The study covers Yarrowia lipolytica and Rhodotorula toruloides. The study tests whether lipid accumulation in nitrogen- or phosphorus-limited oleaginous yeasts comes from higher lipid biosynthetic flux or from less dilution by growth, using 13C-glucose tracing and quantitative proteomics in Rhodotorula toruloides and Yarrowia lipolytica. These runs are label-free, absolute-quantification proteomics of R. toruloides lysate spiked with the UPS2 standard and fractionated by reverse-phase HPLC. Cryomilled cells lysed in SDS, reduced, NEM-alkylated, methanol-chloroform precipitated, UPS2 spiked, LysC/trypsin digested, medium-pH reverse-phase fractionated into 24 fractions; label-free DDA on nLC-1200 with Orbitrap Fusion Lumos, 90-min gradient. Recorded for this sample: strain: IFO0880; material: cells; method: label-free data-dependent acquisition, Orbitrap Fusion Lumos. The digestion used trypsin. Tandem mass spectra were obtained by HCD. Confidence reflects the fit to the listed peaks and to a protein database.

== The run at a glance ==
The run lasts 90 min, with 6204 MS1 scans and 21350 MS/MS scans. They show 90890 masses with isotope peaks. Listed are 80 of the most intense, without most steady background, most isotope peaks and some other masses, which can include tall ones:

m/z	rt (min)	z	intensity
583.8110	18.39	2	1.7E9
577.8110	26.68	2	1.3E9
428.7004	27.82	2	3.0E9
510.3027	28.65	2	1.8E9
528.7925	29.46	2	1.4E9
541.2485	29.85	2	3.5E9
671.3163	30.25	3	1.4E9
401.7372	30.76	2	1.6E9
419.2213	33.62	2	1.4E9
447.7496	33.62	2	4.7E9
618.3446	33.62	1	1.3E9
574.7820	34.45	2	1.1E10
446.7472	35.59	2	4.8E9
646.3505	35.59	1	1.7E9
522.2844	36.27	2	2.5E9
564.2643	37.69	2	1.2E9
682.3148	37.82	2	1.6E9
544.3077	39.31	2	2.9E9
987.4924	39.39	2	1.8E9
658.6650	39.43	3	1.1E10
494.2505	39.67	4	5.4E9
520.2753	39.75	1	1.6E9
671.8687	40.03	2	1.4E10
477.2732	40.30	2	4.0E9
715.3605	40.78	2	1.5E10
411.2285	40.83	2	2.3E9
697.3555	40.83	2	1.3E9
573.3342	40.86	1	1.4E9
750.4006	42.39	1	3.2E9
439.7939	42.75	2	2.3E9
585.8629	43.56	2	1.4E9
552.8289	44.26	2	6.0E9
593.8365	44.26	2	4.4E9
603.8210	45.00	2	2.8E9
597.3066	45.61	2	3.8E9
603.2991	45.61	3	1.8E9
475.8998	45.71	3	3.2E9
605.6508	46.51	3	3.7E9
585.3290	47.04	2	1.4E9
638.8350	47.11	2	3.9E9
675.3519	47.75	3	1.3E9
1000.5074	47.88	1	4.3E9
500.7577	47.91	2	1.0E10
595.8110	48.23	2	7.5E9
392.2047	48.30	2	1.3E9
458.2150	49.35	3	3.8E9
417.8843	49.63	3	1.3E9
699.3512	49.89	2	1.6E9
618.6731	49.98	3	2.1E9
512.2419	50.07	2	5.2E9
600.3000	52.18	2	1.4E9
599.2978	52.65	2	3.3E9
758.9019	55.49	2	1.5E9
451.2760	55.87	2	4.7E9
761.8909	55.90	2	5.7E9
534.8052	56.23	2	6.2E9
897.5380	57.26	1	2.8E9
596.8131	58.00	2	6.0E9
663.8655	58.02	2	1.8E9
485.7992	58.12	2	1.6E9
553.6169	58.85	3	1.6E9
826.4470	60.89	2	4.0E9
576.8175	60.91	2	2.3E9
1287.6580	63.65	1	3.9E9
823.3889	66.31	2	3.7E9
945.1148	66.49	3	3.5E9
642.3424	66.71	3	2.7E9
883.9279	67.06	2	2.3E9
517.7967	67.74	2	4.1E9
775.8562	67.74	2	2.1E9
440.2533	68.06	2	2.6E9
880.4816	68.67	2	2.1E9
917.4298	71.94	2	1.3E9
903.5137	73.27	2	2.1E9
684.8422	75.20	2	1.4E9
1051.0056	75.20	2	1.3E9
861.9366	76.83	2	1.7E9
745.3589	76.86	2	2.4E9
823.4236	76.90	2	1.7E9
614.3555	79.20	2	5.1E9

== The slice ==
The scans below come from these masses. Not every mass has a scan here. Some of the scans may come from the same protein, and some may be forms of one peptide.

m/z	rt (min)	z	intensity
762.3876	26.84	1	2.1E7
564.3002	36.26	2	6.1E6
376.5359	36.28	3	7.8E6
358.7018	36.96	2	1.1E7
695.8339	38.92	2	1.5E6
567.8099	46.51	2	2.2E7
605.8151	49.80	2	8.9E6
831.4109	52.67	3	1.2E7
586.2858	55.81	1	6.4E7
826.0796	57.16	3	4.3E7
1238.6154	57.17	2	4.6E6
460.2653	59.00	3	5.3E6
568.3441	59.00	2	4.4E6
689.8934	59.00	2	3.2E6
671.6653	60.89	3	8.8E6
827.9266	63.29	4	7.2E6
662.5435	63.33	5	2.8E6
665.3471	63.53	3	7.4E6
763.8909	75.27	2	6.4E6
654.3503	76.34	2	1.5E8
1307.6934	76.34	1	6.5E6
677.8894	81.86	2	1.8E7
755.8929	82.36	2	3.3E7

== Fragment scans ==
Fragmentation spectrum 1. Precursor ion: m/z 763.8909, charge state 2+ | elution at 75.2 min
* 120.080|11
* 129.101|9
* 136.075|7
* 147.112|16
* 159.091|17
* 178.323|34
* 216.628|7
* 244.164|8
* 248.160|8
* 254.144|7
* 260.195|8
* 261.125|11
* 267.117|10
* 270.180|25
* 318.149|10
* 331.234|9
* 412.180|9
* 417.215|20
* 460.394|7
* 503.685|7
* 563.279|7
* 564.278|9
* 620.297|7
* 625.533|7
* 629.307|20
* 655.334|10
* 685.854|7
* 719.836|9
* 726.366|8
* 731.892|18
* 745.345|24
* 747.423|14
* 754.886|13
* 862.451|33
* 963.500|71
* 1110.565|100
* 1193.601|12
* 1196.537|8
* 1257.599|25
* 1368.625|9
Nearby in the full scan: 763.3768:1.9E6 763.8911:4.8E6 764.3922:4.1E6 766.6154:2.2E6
Annotation: 147.112: y1, 260.195: y2, 331.234: y3, 747.423: y7, 862.451: y8, 963.500: y9, 1110.565: y10, 1257.599: y11, 629.307: y11^2+, 685.854: y12^2+, 270.180: b3, 417.215: b4, 564.278: b5, 1196.537: b11, 1193.601: y11-CH4SO, 620.297: y11-H2O^2+, 129.101: a2, 731.892: precursor-CH4SO^2+, 754.886: precursor-H2O^2+, 261.125: int(LM[Oxidation]), 318.149: int(GLM[Oxidation]), 120.080: immonium F
Top candidate: VGLM[Oxidation]FTDSTLDALK
Certainty: very strong, 99%

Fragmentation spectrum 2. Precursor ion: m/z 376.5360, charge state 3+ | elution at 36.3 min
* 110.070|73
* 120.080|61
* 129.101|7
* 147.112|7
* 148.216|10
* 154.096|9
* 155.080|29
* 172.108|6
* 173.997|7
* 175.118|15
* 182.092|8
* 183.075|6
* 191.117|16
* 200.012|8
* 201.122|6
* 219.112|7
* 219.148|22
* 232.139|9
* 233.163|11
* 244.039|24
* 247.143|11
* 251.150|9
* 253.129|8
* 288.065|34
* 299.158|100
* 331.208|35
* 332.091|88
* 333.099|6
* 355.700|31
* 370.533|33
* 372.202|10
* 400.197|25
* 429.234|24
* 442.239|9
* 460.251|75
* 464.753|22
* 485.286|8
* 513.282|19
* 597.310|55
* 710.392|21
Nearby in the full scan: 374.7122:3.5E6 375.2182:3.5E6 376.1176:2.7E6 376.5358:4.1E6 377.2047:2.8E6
Annotation: 175.118: y1, 232.139: y2, 331.208: y3, 460.251: y4, 597.310: y5, 299.158: y5^2+, 710.392: y6, 355.700: y6^2+, 429.234: y7^2+, 464.753: y8^2+, 442.239: y4-H2O, 182.092: b2-H2O, 183.075: b2-NH3, 253.129: b3-H2O, 400.197: b4-H2O, 513.282: b5-H2O, 172.108: a2, 370.533: precursor-H2O^3+, 191.117: int(AF-CO), 219.112: int(AF), 251.150: int(LH), 110.070: immonium H, 120.080: immonium F
Top candidate: QAAFLHEVGR
Certainty: very strong, 99%

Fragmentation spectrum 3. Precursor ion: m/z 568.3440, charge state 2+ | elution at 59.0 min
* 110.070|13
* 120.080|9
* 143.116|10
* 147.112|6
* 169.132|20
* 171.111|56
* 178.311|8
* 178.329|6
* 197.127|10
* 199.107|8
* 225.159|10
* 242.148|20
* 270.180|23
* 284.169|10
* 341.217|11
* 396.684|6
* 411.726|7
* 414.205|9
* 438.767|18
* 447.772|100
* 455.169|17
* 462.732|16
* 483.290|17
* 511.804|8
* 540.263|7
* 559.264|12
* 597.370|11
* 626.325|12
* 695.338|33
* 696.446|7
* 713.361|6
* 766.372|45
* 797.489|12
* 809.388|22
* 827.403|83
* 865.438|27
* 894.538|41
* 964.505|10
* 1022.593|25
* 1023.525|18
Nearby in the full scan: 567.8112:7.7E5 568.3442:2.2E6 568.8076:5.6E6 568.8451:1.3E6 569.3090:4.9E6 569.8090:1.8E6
Annotation: 147.112: y1, 284.169: y2, 597.370: y5, 696.446: y6, 797.489: y7, 894.538: y8, 447.772: y8^2+, 483.290: y9^2+, 1022.593: y10, 511.804: y10^2+, 171.111: b2, 242.148: b3, 438.767: y8-H2O^2+, 143.116: a2, 199.107: int(PT), 110.070: immonium H
Top candidate: IGAPTVTIVHK
Certainty: very strong, 99%

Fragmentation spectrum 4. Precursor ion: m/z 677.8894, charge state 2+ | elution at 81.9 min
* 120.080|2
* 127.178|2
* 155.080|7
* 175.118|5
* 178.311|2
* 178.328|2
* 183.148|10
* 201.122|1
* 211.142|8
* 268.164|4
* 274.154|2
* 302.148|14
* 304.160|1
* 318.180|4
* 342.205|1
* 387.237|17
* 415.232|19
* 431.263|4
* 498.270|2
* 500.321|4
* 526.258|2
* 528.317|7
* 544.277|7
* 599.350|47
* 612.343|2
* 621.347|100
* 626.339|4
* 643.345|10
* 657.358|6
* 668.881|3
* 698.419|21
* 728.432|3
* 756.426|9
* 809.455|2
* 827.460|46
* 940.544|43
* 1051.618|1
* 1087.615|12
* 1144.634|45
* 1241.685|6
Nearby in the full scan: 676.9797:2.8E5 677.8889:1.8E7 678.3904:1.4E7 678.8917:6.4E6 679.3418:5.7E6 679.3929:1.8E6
Annotation: 175.118: y1, 304.160: y2, 599.350: y5, 698.419: y6, 827.460: y7, 940.544: y8, 1087.615: y9, 1144.634: y10, 1241.685: y11, 621.347: y11^2+, 211.142: b2, 268.164: b3, 415.232: b4, 528.317: b5, 657.358: b6, 756.426: b7, 1051.618: b10, 809.455: y7-H2O, 612.343: y11-H2O^2+, 183.148: a2, 387.237: a4, 500.321: a5, 728.432: a7, 668.881: precursor-H2O^2+, 155.080: int(PG), 302.148: int(PGF), 318.180: int(GFL), 544.277: int(PGFLE), 643.345: int(PGFLEV), 120.080: immonium F
Top candidate: LPGFLEVPVVER
Certainty: very strong, 99%

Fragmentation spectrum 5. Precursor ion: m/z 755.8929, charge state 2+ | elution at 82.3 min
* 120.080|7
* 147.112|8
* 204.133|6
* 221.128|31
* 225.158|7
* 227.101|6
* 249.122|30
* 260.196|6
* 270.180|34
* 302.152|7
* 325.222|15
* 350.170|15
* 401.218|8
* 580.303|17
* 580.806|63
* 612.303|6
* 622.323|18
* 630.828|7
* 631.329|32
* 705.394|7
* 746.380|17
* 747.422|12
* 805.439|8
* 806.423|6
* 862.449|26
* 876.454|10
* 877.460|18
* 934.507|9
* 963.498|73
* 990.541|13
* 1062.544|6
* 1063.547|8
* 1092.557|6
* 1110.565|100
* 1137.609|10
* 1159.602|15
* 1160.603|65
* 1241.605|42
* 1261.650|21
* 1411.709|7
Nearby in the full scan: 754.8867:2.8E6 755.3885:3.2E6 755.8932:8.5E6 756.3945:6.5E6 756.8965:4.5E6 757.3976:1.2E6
Against scan 1, this peptide measures about 16.00 Da lighter. The peaks in common include that scan's b3, y1, y2, y7, y8, y9 and y10. Shifted by that mass: scan 1's b4 to 401.218, y11 to 1241.605.
Annotation: 147.112: y1, 260.196: y2, 747.422: y7, 862.449: y8, 963.498: y9, 1110.565: y10, 1241.605: y11, 1411.709: y13, 270.180: b3, 401.218: b4, 1092.557: y10-H2O, 612.303: y11-H2O^2+, 631.329: b6-H2O, 221.128: int(FT-CO), 249.122: int(FT), 302.152: int(GLM), 120.080: immonium F
Top candidate: VGLMFTDSTLDALK
Certainty: very strong, 99%

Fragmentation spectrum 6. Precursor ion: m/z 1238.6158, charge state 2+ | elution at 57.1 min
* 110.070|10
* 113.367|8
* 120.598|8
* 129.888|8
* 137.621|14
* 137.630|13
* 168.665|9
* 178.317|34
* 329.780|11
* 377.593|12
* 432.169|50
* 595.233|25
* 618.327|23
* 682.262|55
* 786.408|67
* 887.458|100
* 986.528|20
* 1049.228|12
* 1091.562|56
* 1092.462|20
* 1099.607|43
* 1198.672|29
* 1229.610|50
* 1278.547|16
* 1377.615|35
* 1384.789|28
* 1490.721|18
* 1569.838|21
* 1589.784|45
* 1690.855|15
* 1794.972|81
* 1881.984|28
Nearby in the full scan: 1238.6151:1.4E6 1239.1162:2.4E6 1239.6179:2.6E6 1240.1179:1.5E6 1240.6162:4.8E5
Annotation: 618.327: y6, 786.408: y8, 887.458: y9, 986.528: y10, 1099.607: y11, 1198.672: y12, 1384.789: y14, 1569.838: y16, 1794.972: y18, 1881.984: y19, 1091.562: y21^2+, 432.169: b3, 595.233: b4, 682.262: b5, 1092.462: b9, 1278.547: b11, 1377.615: b12, 1490.721: b13, 1589.784: b14, 1690.855: b15, 1229.610: precursor-H2O^2+, 110.070: immonium H
Top candidate: YMHYSPQNASVVLVTPAPGTSTR
Certainty: very strong, 99%

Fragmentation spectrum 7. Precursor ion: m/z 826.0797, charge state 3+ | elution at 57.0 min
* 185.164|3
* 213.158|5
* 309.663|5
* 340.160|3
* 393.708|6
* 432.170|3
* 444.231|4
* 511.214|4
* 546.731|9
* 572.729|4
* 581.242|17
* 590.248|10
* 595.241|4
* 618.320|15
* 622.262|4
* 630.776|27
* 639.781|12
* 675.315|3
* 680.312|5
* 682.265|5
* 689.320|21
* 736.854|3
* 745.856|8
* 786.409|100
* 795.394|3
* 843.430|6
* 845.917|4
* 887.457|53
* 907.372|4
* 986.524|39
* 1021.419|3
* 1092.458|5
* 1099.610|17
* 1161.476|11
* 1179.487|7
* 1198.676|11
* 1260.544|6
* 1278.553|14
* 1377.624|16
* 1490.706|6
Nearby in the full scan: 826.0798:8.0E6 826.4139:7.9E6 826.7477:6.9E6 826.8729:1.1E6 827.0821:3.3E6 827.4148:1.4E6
Same neutral mass as scan 6, in a different charge state and at about the same time. Shared peaks include that scan's b12, b13, y6, y8, y9, y10, y11 and y12.
Annotation: 618.320: y6, 309.663: y6^2+, 786.409: y8, 393.708: y8^2+, 887.457: y9, 444.231: y9^2+, 986.524: y10, 1099.610: y11, 1198.676: y12, 432.170: b3, 682.265: b5, 907.372: b7, 1021.419: b8, 511.214: b8^2+, 1092.458: b9, 546.731: b9^2+, 1179.487: b10, 590.248: b10^2+, 1278.553: b11, 639.781: b11^2+, 1377.624: b12, 689.320: b12^2+, 1490.706: b13, 745.856: b13^2+, 795.394: b14^2+, 845.917: b15^2+, 1161.476: b10-H2O, 581.242: b10-H2O^2+, 1260.544: b11-H2O, 630.776: b11-H2O^2+, 680.312: b12-H2O^2+, 736.854: b13-H2O^2+, 185.164: int(VL-CO), 213.158: int(VL), 340.160: int(PQN)
Top candidate: YMHYSPQNASVVLVTPAPGTSTR
Certainty: very strong, 99%

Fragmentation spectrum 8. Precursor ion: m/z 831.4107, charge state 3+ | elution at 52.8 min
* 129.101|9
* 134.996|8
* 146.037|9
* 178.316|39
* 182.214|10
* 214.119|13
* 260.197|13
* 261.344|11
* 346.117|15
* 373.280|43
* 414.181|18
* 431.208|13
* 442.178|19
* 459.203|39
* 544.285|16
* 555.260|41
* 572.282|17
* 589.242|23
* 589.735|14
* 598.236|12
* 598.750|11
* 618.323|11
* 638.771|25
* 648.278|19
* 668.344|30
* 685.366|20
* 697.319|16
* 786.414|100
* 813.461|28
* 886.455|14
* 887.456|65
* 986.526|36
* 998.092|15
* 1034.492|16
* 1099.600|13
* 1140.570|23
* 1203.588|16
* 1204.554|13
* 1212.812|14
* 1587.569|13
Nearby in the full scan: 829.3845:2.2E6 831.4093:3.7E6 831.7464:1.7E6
Compared with scan 7, the neutral mass is about 15.99 Da heavier. The peaks in common include scan 7's y6, y8, y9, y10 and y11. Shifted by that mass, divided by the ion's charge: scan 7's b10^2+ to 598.236, b12^2+ to 697.319.
Annotation: 618.323: y6, 786.414: y8, 887.456: y9, 986.526: y10, 1099.600: y11, 598.236: b10^2+, 697.319: b12^2+, 589.242: b10-H2O^2+, 589.735: b10-NH3^2+, 638.771: b11-H2O^2+
Top candidate: YM[Oxidation]HYSPQNASVVLVTPAPGTSTR
Certainty: strong, 90%

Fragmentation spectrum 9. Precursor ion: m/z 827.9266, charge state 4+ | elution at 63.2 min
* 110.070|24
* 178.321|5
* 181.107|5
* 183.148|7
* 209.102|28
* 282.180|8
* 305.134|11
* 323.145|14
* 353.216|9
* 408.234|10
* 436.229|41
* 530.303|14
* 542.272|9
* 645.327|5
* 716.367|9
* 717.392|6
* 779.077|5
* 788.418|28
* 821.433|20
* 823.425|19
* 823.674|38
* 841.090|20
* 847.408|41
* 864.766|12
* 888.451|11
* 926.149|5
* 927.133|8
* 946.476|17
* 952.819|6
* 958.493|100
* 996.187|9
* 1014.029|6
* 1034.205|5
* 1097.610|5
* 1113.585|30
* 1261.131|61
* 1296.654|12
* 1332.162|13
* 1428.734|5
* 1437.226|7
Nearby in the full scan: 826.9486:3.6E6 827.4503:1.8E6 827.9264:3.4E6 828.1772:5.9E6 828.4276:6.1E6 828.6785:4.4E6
Annotation: 530.303: y5, 645.327: y6, 716.367: y7, 847.408: y8, 946.476: y9, 542.272: y10^2+, 1261.131: y25^2+, 841.090: y25^3+, 1296.654: y26^2+, 864.766: y26^3+, 1332.162: y27^2+, 888.451: y27^3+, 926.149: y28^3+, 1437.226: y29^2+, 958.493: y29^3+, 996.187: y30^3+, 1034.205: y31^3+, 209.102: b2, 323.145: b3, 436.229: b4, 717.392: b7, 1113.585: b23^2+, 788.418: b24^3+, 821.433: b25^3+, 927.133: b28^3+, 1428.734: y29-NH3^2+, 305.134: b3-H2O, 181.107: a2, 408.234: a4, 823.425: precursor-H2O^4+, 823.674: precursor-NH3^4+, 282.180: int(PLA), 353.216: int(PLAA), 110.070: immonium H
Top candidate: HANLPLAAPSANLSTRPSPTSAAHVMADLGQGR
Certainty: strong, 90%

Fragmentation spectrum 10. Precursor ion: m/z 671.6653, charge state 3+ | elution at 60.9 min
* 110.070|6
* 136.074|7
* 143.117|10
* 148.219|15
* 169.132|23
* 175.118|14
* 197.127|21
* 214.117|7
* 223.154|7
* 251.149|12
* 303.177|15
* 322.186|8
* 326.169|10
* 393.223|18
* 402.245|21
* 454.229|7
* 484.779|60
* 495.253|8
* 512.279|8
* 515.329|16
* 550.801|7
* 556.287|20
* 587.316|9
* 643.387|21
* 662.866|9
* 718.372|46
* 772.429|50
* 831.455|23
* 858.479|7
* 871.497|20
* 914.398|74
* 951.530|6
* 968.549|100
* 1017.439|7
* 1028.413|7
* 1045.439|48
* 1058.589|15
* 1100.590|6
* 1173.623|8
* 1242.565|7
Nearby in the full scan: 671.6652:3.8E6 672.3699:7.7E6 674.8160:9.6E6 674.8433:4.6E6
Annotation: 175.118: y1, 303.177: y2, 402.245: y3, 515.329: y4, 643.387: y5, 772.429: y6, 871.497: y7, 968.549: y8, 484.779: y8^2+, 251.149: b2, 322.186: b3, 393.223: b4, 556.287: b5, 914.398: b8, 1045.439: b9, 951.530: y8-NH3, 1028.413: b9-NH3, 223.154: a2, 1017.439: a9, 169.132: int(PV-CO), 197.127: int(PV), 326.169: int(PVE), 454.229: int(PVEQ), 110.070: immonium H, 136.074: immonium Y
Top candidate: HLAAYNEDMPVEQLVQR
Certainty: very strong, 99%

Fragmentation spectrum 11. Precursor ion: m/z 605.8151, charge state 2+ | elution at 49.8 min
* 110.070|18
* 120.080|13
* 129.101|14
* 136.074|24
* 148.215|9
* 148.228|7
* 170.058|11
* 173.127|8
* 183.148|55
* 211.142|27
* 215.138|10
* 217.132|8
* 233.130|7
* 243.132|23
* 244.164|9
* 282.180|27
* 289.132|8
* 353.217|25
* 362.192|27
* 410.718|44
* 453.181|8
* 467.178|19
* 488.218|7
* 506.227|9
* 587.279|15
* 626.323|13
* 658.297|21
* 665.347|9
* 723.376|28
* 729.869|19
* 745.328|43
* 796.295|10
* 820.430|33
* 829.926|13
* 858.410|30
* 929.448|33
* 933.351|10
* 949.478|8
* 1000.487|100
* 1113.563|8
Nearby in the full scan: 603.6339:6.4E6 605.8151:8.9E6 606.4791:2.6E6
Annotation: 658.297: y5, 745.328: y6, 858.410: y7, 929.448: y8, 1000.487: y9, 1113.563: y10, 211.142: b2, 282.180: b3, 353.217: b4, 949.478: b9, 183.148: a2
Top candidate: PIAAISPAC[Nethylmaleimide]SR
Certainty: very strong, 99%

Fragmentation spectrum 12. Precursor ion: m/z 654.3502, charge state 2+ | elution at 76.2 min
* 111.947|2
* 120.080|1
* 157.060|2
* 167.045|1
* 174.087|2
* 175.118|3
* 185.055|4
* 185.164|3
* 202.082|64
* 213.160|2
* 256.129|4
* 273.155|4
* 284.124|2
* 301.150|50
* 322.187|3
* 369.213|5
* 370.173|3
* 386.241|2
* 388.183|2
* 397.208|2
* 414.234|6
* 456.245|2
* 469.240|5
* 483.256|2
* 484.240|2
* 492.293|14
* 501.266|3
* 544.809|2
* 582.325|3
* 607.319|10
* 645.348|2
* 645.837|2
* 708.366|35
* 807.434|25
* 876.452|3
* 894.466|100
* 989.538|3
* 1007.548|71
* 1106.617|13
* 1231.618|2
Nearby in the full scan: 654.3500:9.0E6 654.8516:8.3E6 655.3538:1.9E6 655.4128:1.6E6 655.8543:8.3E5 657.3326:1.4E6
Annotation: 175.118: y1, 322.187: y2, 492.293: y4, 607.319: y5, 708.366: y6, 807.434: y7, 894.466: y8, 1007.548: y9, 1106.617: y10, 202.082: b2, 301.150: b3, 414.234: b4, 501.266: b5, 876.452: y8-H2O, 989.538: y9-H2O, 544.809: y10-H2O^2+, 185.055: b2-NH3, 284.124: b3-NH3, 397.208: b4-NH3, 483.256: b5-H2O, 484.240: b5-NH3, 582.325: b6-H2O, 174.087: a2, 273.155: a3, 386.241: a4, 645.348: precursor-H2O^2+, 645.837: precursor-NH3^2+, 185.164: int(VL-CO), 213.160: int(VL), 120.080: immonium F
Top candidate: SNVLSVTDGLFR
Certainty: very strong, 99%

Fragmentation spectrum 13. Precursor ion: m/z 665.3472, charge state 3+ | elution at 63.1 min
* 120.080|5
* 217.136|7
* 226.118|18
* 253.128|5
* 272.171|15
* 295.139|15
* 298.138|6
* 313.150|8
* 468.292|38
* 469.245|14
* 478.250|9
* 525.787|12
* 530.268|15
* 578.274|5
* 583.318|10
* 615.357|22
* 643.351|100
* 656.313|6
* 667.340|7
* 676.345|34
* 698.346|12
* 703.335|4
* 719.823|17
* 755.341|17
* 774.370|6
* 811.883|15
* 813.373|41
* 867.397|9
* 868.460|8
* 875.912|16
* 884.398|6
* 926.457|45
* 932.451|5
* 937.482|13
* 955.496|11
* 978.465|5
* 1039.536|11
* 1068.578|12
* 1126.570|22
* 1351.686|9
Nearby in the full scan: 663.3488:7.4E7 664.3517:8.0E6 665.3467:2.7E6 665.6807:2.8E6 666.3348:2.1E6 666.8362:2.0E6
Annotation: 272.171: y2, 468.292: y4, 583.318: y5, 698.346: y6, 813.373: y7, 926.457: y8, 1039.536: y9, 1126.570: y10, 1351.686: y12, 676.345: y12^2+, 530.268: b6, 643.351: b7, 868.460: b9, 955.496: b10, 478.250: b10^2+, 1068.578: b11, 667.340: y12-H2O^2+, 937.482: b10-H2O, 469.245: b10-H2O^2+, 525.787: b11-H2O^2+, 615.357: a7, 226.118: int(PQ), 295.139: int(PQS-H2O), 313.150: int(PQS)
Top candidate: RASGASIPQSLLDDDPVPR
Certainty: very strong, 99%

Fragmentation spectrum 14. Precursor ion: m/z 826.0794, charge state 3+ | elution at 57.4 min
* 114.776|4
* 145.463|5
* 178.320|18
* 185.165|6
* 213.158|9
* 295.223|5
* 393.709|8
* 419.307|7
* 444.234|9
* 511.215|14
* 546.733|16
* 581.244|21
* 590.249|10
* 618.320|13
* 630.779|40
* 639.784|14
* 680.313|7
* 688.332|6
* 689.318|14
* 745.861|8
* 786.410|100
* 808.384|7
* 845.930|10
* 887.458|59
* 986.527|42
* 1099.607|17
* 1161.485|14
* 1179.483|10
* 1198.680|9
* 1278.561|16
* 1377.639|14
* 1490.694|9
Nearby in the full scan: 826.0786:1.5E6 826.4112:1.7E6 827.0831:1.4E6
Same neutral mass as scan 6, in a different charge state and at about the same time. Shared peaks include that scan's b11, b12, y6, y8, y9, y10, y11 and y12.
Annotation: 618.320: y6, 786.410: y8, 393.709: y8^2+, 887.458: y9, 444.234: y9^2+, 986.527: y10, 1099.607: y11, 1198.680: y12, 511.215: b8^2+, 546.733: b9^2+, 1179.483: b10, 590.249: b10^2+, 1278.561: b11, 639.784: b11^2+, 1377.639: b12, 689.318: b12^2+, 745.861: b13^2+, 1161.485: b10-H2O, 581.244: b10-H2O^2+, 630.779: b11-H2O^2+, 680.313: b12-H2O^2+
Top candidate: YMHYSPQNASVVLVTPAPGTSTR
Certainty: strong, 90%

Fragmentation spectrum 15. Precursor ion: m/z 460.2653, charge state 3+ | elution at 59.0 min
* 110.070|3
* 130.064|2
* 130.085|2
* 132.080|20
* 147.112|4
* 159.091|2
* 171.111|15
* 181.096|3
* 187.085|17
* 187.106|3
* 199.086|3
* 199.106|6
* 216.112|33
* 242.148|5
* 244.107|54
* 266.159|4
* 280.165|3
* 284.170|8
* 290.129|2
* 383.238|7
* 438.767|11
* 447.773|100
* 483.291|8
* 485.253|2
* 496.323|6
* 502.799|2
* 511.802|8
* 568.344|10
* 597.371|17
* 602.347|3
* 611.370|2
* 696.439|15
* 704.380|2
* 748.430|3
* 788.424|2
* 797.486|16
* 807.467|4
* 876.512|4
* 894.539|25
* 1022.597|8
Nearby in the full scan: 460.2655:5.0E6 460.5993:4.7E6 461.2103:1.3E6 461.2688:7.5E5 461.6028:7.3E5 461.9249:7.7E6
Against scan 3, the neutral mass is about 243.10 Da heavier. The two peak together, so the shorter may have broken off the longer in the ion source. Recurring here: scan 3's y5, y6, y7, y8, y8^2+, y9^2+, y10 and y10^2+. Moved by the same mass: scan 3's b3 to 485.253 (b5 here).
Annotation: 147.112: y1, 284.170: y2, 383.238: y3, 496.323: y4, 597.371: y5, 696.439: y6, 797.486: y7, 894.539: y8, 447.773: y8^2+, 483.291: y9^2+, 1022.597: y10, 511.802: y10^2+, 568.344: y11^2+, 244.107: b2, 485.253: b5, 130.085: y1-NH3, 266.159: y2-H2O, 438.767: y8-H2O^2+, 502.799: y10-H2O^2+, 216.112: a2, 171.111: int(IG), 181.096: int(PT-H2O), 199.106: int(PT), 242.148: int(IGA), 611.370: int(PTVTIV), 110.070: immonium H, 159.091: immonium W
Top candidate: GWIGAPTVTIVHK
Certainty: very strong, 99%

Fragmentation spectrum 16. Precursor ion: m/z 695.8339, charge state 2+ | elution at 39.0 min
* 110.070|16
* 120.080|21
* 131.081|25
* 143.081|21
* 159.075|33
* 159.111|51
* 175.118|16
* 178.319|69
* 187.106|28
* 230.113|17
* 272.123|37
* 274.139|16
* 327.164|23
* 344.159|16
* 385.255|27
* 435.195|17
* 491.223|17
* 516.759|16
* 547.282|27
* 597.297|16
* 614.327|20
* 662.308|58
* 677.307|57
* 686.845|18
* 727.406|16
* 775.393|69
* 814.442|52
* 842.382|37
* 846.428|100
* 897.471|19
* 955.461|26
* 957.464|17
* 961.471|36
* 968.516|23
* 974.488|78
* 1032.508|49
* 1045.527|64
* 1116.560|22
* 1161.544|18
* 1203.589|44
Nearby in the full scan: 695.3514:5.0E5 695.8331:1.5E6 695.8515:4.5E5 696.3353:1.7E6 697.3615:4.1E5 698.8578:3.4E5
Annotation: 175.118: y1, 385.255: y3, 614.327: y5, 727.406: y6, 814.442: y7, 961.471: y8, 1032.508: y9, 516.759: y9^2+, 1161.544: y10, 159.075: b2, 230.113: b3, 597.297: y5-NH3, 897.471: y8-CH4SO, 968.516: y9-CH4SO, 131.081: a2, 272.123: int(AAE)
Top candidate: SAAEAM[Oxidation]SLNDPIR
Certainty: very strong, 99%

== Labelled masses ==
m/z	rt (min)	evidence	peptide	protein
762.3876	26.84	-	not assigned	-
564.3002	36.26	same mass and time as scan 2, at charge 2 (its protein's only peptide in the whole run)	QAAFLHEVGR	FGENESH: predicted gene_9.364 protein (A0A0K3CKD7) (rests on one peptide)
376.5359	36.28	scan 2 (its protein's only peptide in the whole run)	QAAFLHEVGR	FGENESH: predicted gene_9.364 protein (A0A0K3CKD7) (rests on one peptide)
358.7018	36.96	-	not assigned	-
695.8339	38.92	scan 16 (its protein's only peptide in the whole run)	SAAEAM[Oxidation]SLNDPIR	Zn(2)-C6 fungal-type domain-containing protein (A0A2T0AJC4) (rests on one peptide)
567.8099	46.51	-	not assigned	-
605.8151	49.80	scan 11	PIAAISPAC[Nethylmaleimide]SR	Threonylcarbamoyl-AMP synthase (A0A2S9ZWG7)
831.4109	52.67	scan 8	YM[Oxidation]HYSPQNASVVLVTPAPGTSTR	Threonylcarbamoyl-AMP synthase (A0A2S9ZWG7)
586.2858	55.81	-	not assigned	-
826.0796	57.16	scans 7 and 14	YMHYSPQNASVVLVTPAPGTSTR	Threonylcarbamoyl-AMP synthase (A0A2S9ZWG7)
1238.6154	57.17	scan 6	YMHYSPQNASVVLVTPAPGTSTR	Threonylcarbamoyl-AMP synthase (A0A2S9ZWG7)
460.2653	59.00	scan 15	GWIGAPTVTIVHK	BY PROTMAP: gi|472586130|gb|EMS23658.1| homoisocitrate dehydrogenase [Rhodosporidium toruloides NP11] gi|647397786|emb|CDR41047.1| RHTO0S05e11166g1_1 [Rhodosporidium toruloides] (A0A0K3CNQ1)
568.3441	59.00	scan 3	IGAPTVTIVHK	BY PROTMAP: gi|472586130|gb|EMS23658.1| homoisocitrate dehydrogenase [Rhodosporidium toruloides NP11] gi|647397786|emb|CDR41047.1| RHTO0S05e11166g1_1 [Rhodosporidium toruloides] (A0A0K3CNQ1)
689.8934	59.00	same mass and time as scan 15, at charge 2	GWIGAPTVTIVHK	BY PROTMAP: gi|472586130|gb|EMS23658.1| homoisocitrate dehydrogenase [Rhodosporidium toruloides NP11] gi|647397786|emb|CDR41047.1| RHTO0S05e11166g1_1 [Rhodosporidium toruloides] (A0A0K3CNQ1)
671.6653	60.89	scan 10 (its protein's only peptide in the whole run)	HLAAYNEDMPVEQLVQR	RHTO0S24e00738g1_1 (A0A061BGW1) (rests on one peptide)
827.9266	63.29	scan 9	HANLPLAAPSANLSTRPSPTSAAHVMADLGQGR	Threonylcarbamoyl-AMP synthase (A0A2S9ZWG7)
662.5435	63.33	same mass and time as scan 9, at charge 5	HANLPLAAPSANLSTRPSPTSAAHVMADLGQGR	Threonylcarbamoyl-AMP synthase (A0A2S9ZWG7)
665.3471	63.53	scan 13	RASGASIPQSLLDDDPVPR	Serine/threonine-protein phosphatase 2A 56 kDa regulatory subunit (A0A511KGI6)
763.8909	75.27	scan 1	VGLM[Oxidation]FTDSTLDALK	Threonylcarbamoyl-AMP synthase (A0A2S9ZWG7)
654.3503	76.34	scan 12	SNVLSVTDGLFR	BY PROTMAP: gi|472586130|gb|EMS23658.1| homoisocitrate dehydrogenase [Rhodosporidium toruloides NP11] gi|647397786|emb|CDR41047.1| RHTO0S05e11166g1_1 [Rhodosporidium toruloides] (A0A0K3CNQ1)
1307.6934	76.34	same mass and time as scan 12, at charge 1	SNVLSVTDGLFR	BY PROTMAP: gi|472586130|gb|EMS23658.1| homoisocitrate dehydrogenase [Rhodosporidium toruloides NP11] gi|647397786|emb|CDR41047.1| RHTO0S05e11166g1_1 [Rhodosporidium toruloides] (A0A0K3CNQ1)
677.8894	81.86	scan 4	LPGFLEVPVVER	Serine/threonine-protein phosphatase 2A 56 kDa regulatory subunit (A0A511KGI6)
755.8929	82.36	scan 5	VGLMFTDSTLDALK	Threonylcarbamoyl-AMP synthase (A0A2S9ZWG7)

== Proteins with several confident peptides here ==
- Scans 1, 5, 6, 7, 8, 9, 11 and 14: 4 peptides of Threonylcarbamoyl-AMP synthase (AAT19DRAFT_11763, A0A2S9ZWG7). These scans cover residues 202-234, 324-346, 385-398 and 401-411 of its 518 residues.
- Scans 3, 12 and 15: 3 peptides of BY PROTMAP: gi|472586130|gb|EMS23658.1| homoisocitrate dehydrogenase [Rhodosporidium toruloides NP11] gi|647397786|emb|CDR41047.1| RHTO0S05e11166g1_1 [Rhodosporidium toruloides] (FGENESH: predicted gene_12.323, A0A0K3CNQ1). These scans cover residues 189-213 of its 363 residues.
- Scans 4 and 13: 2 peptides of Serine/threonine-protein phosphatase 2A 56 kDa regulatory subunit (Rt10032_c08g3469, A0A511KGI6). These scans cover residues 275-286 and 689-707 of its 862 residues.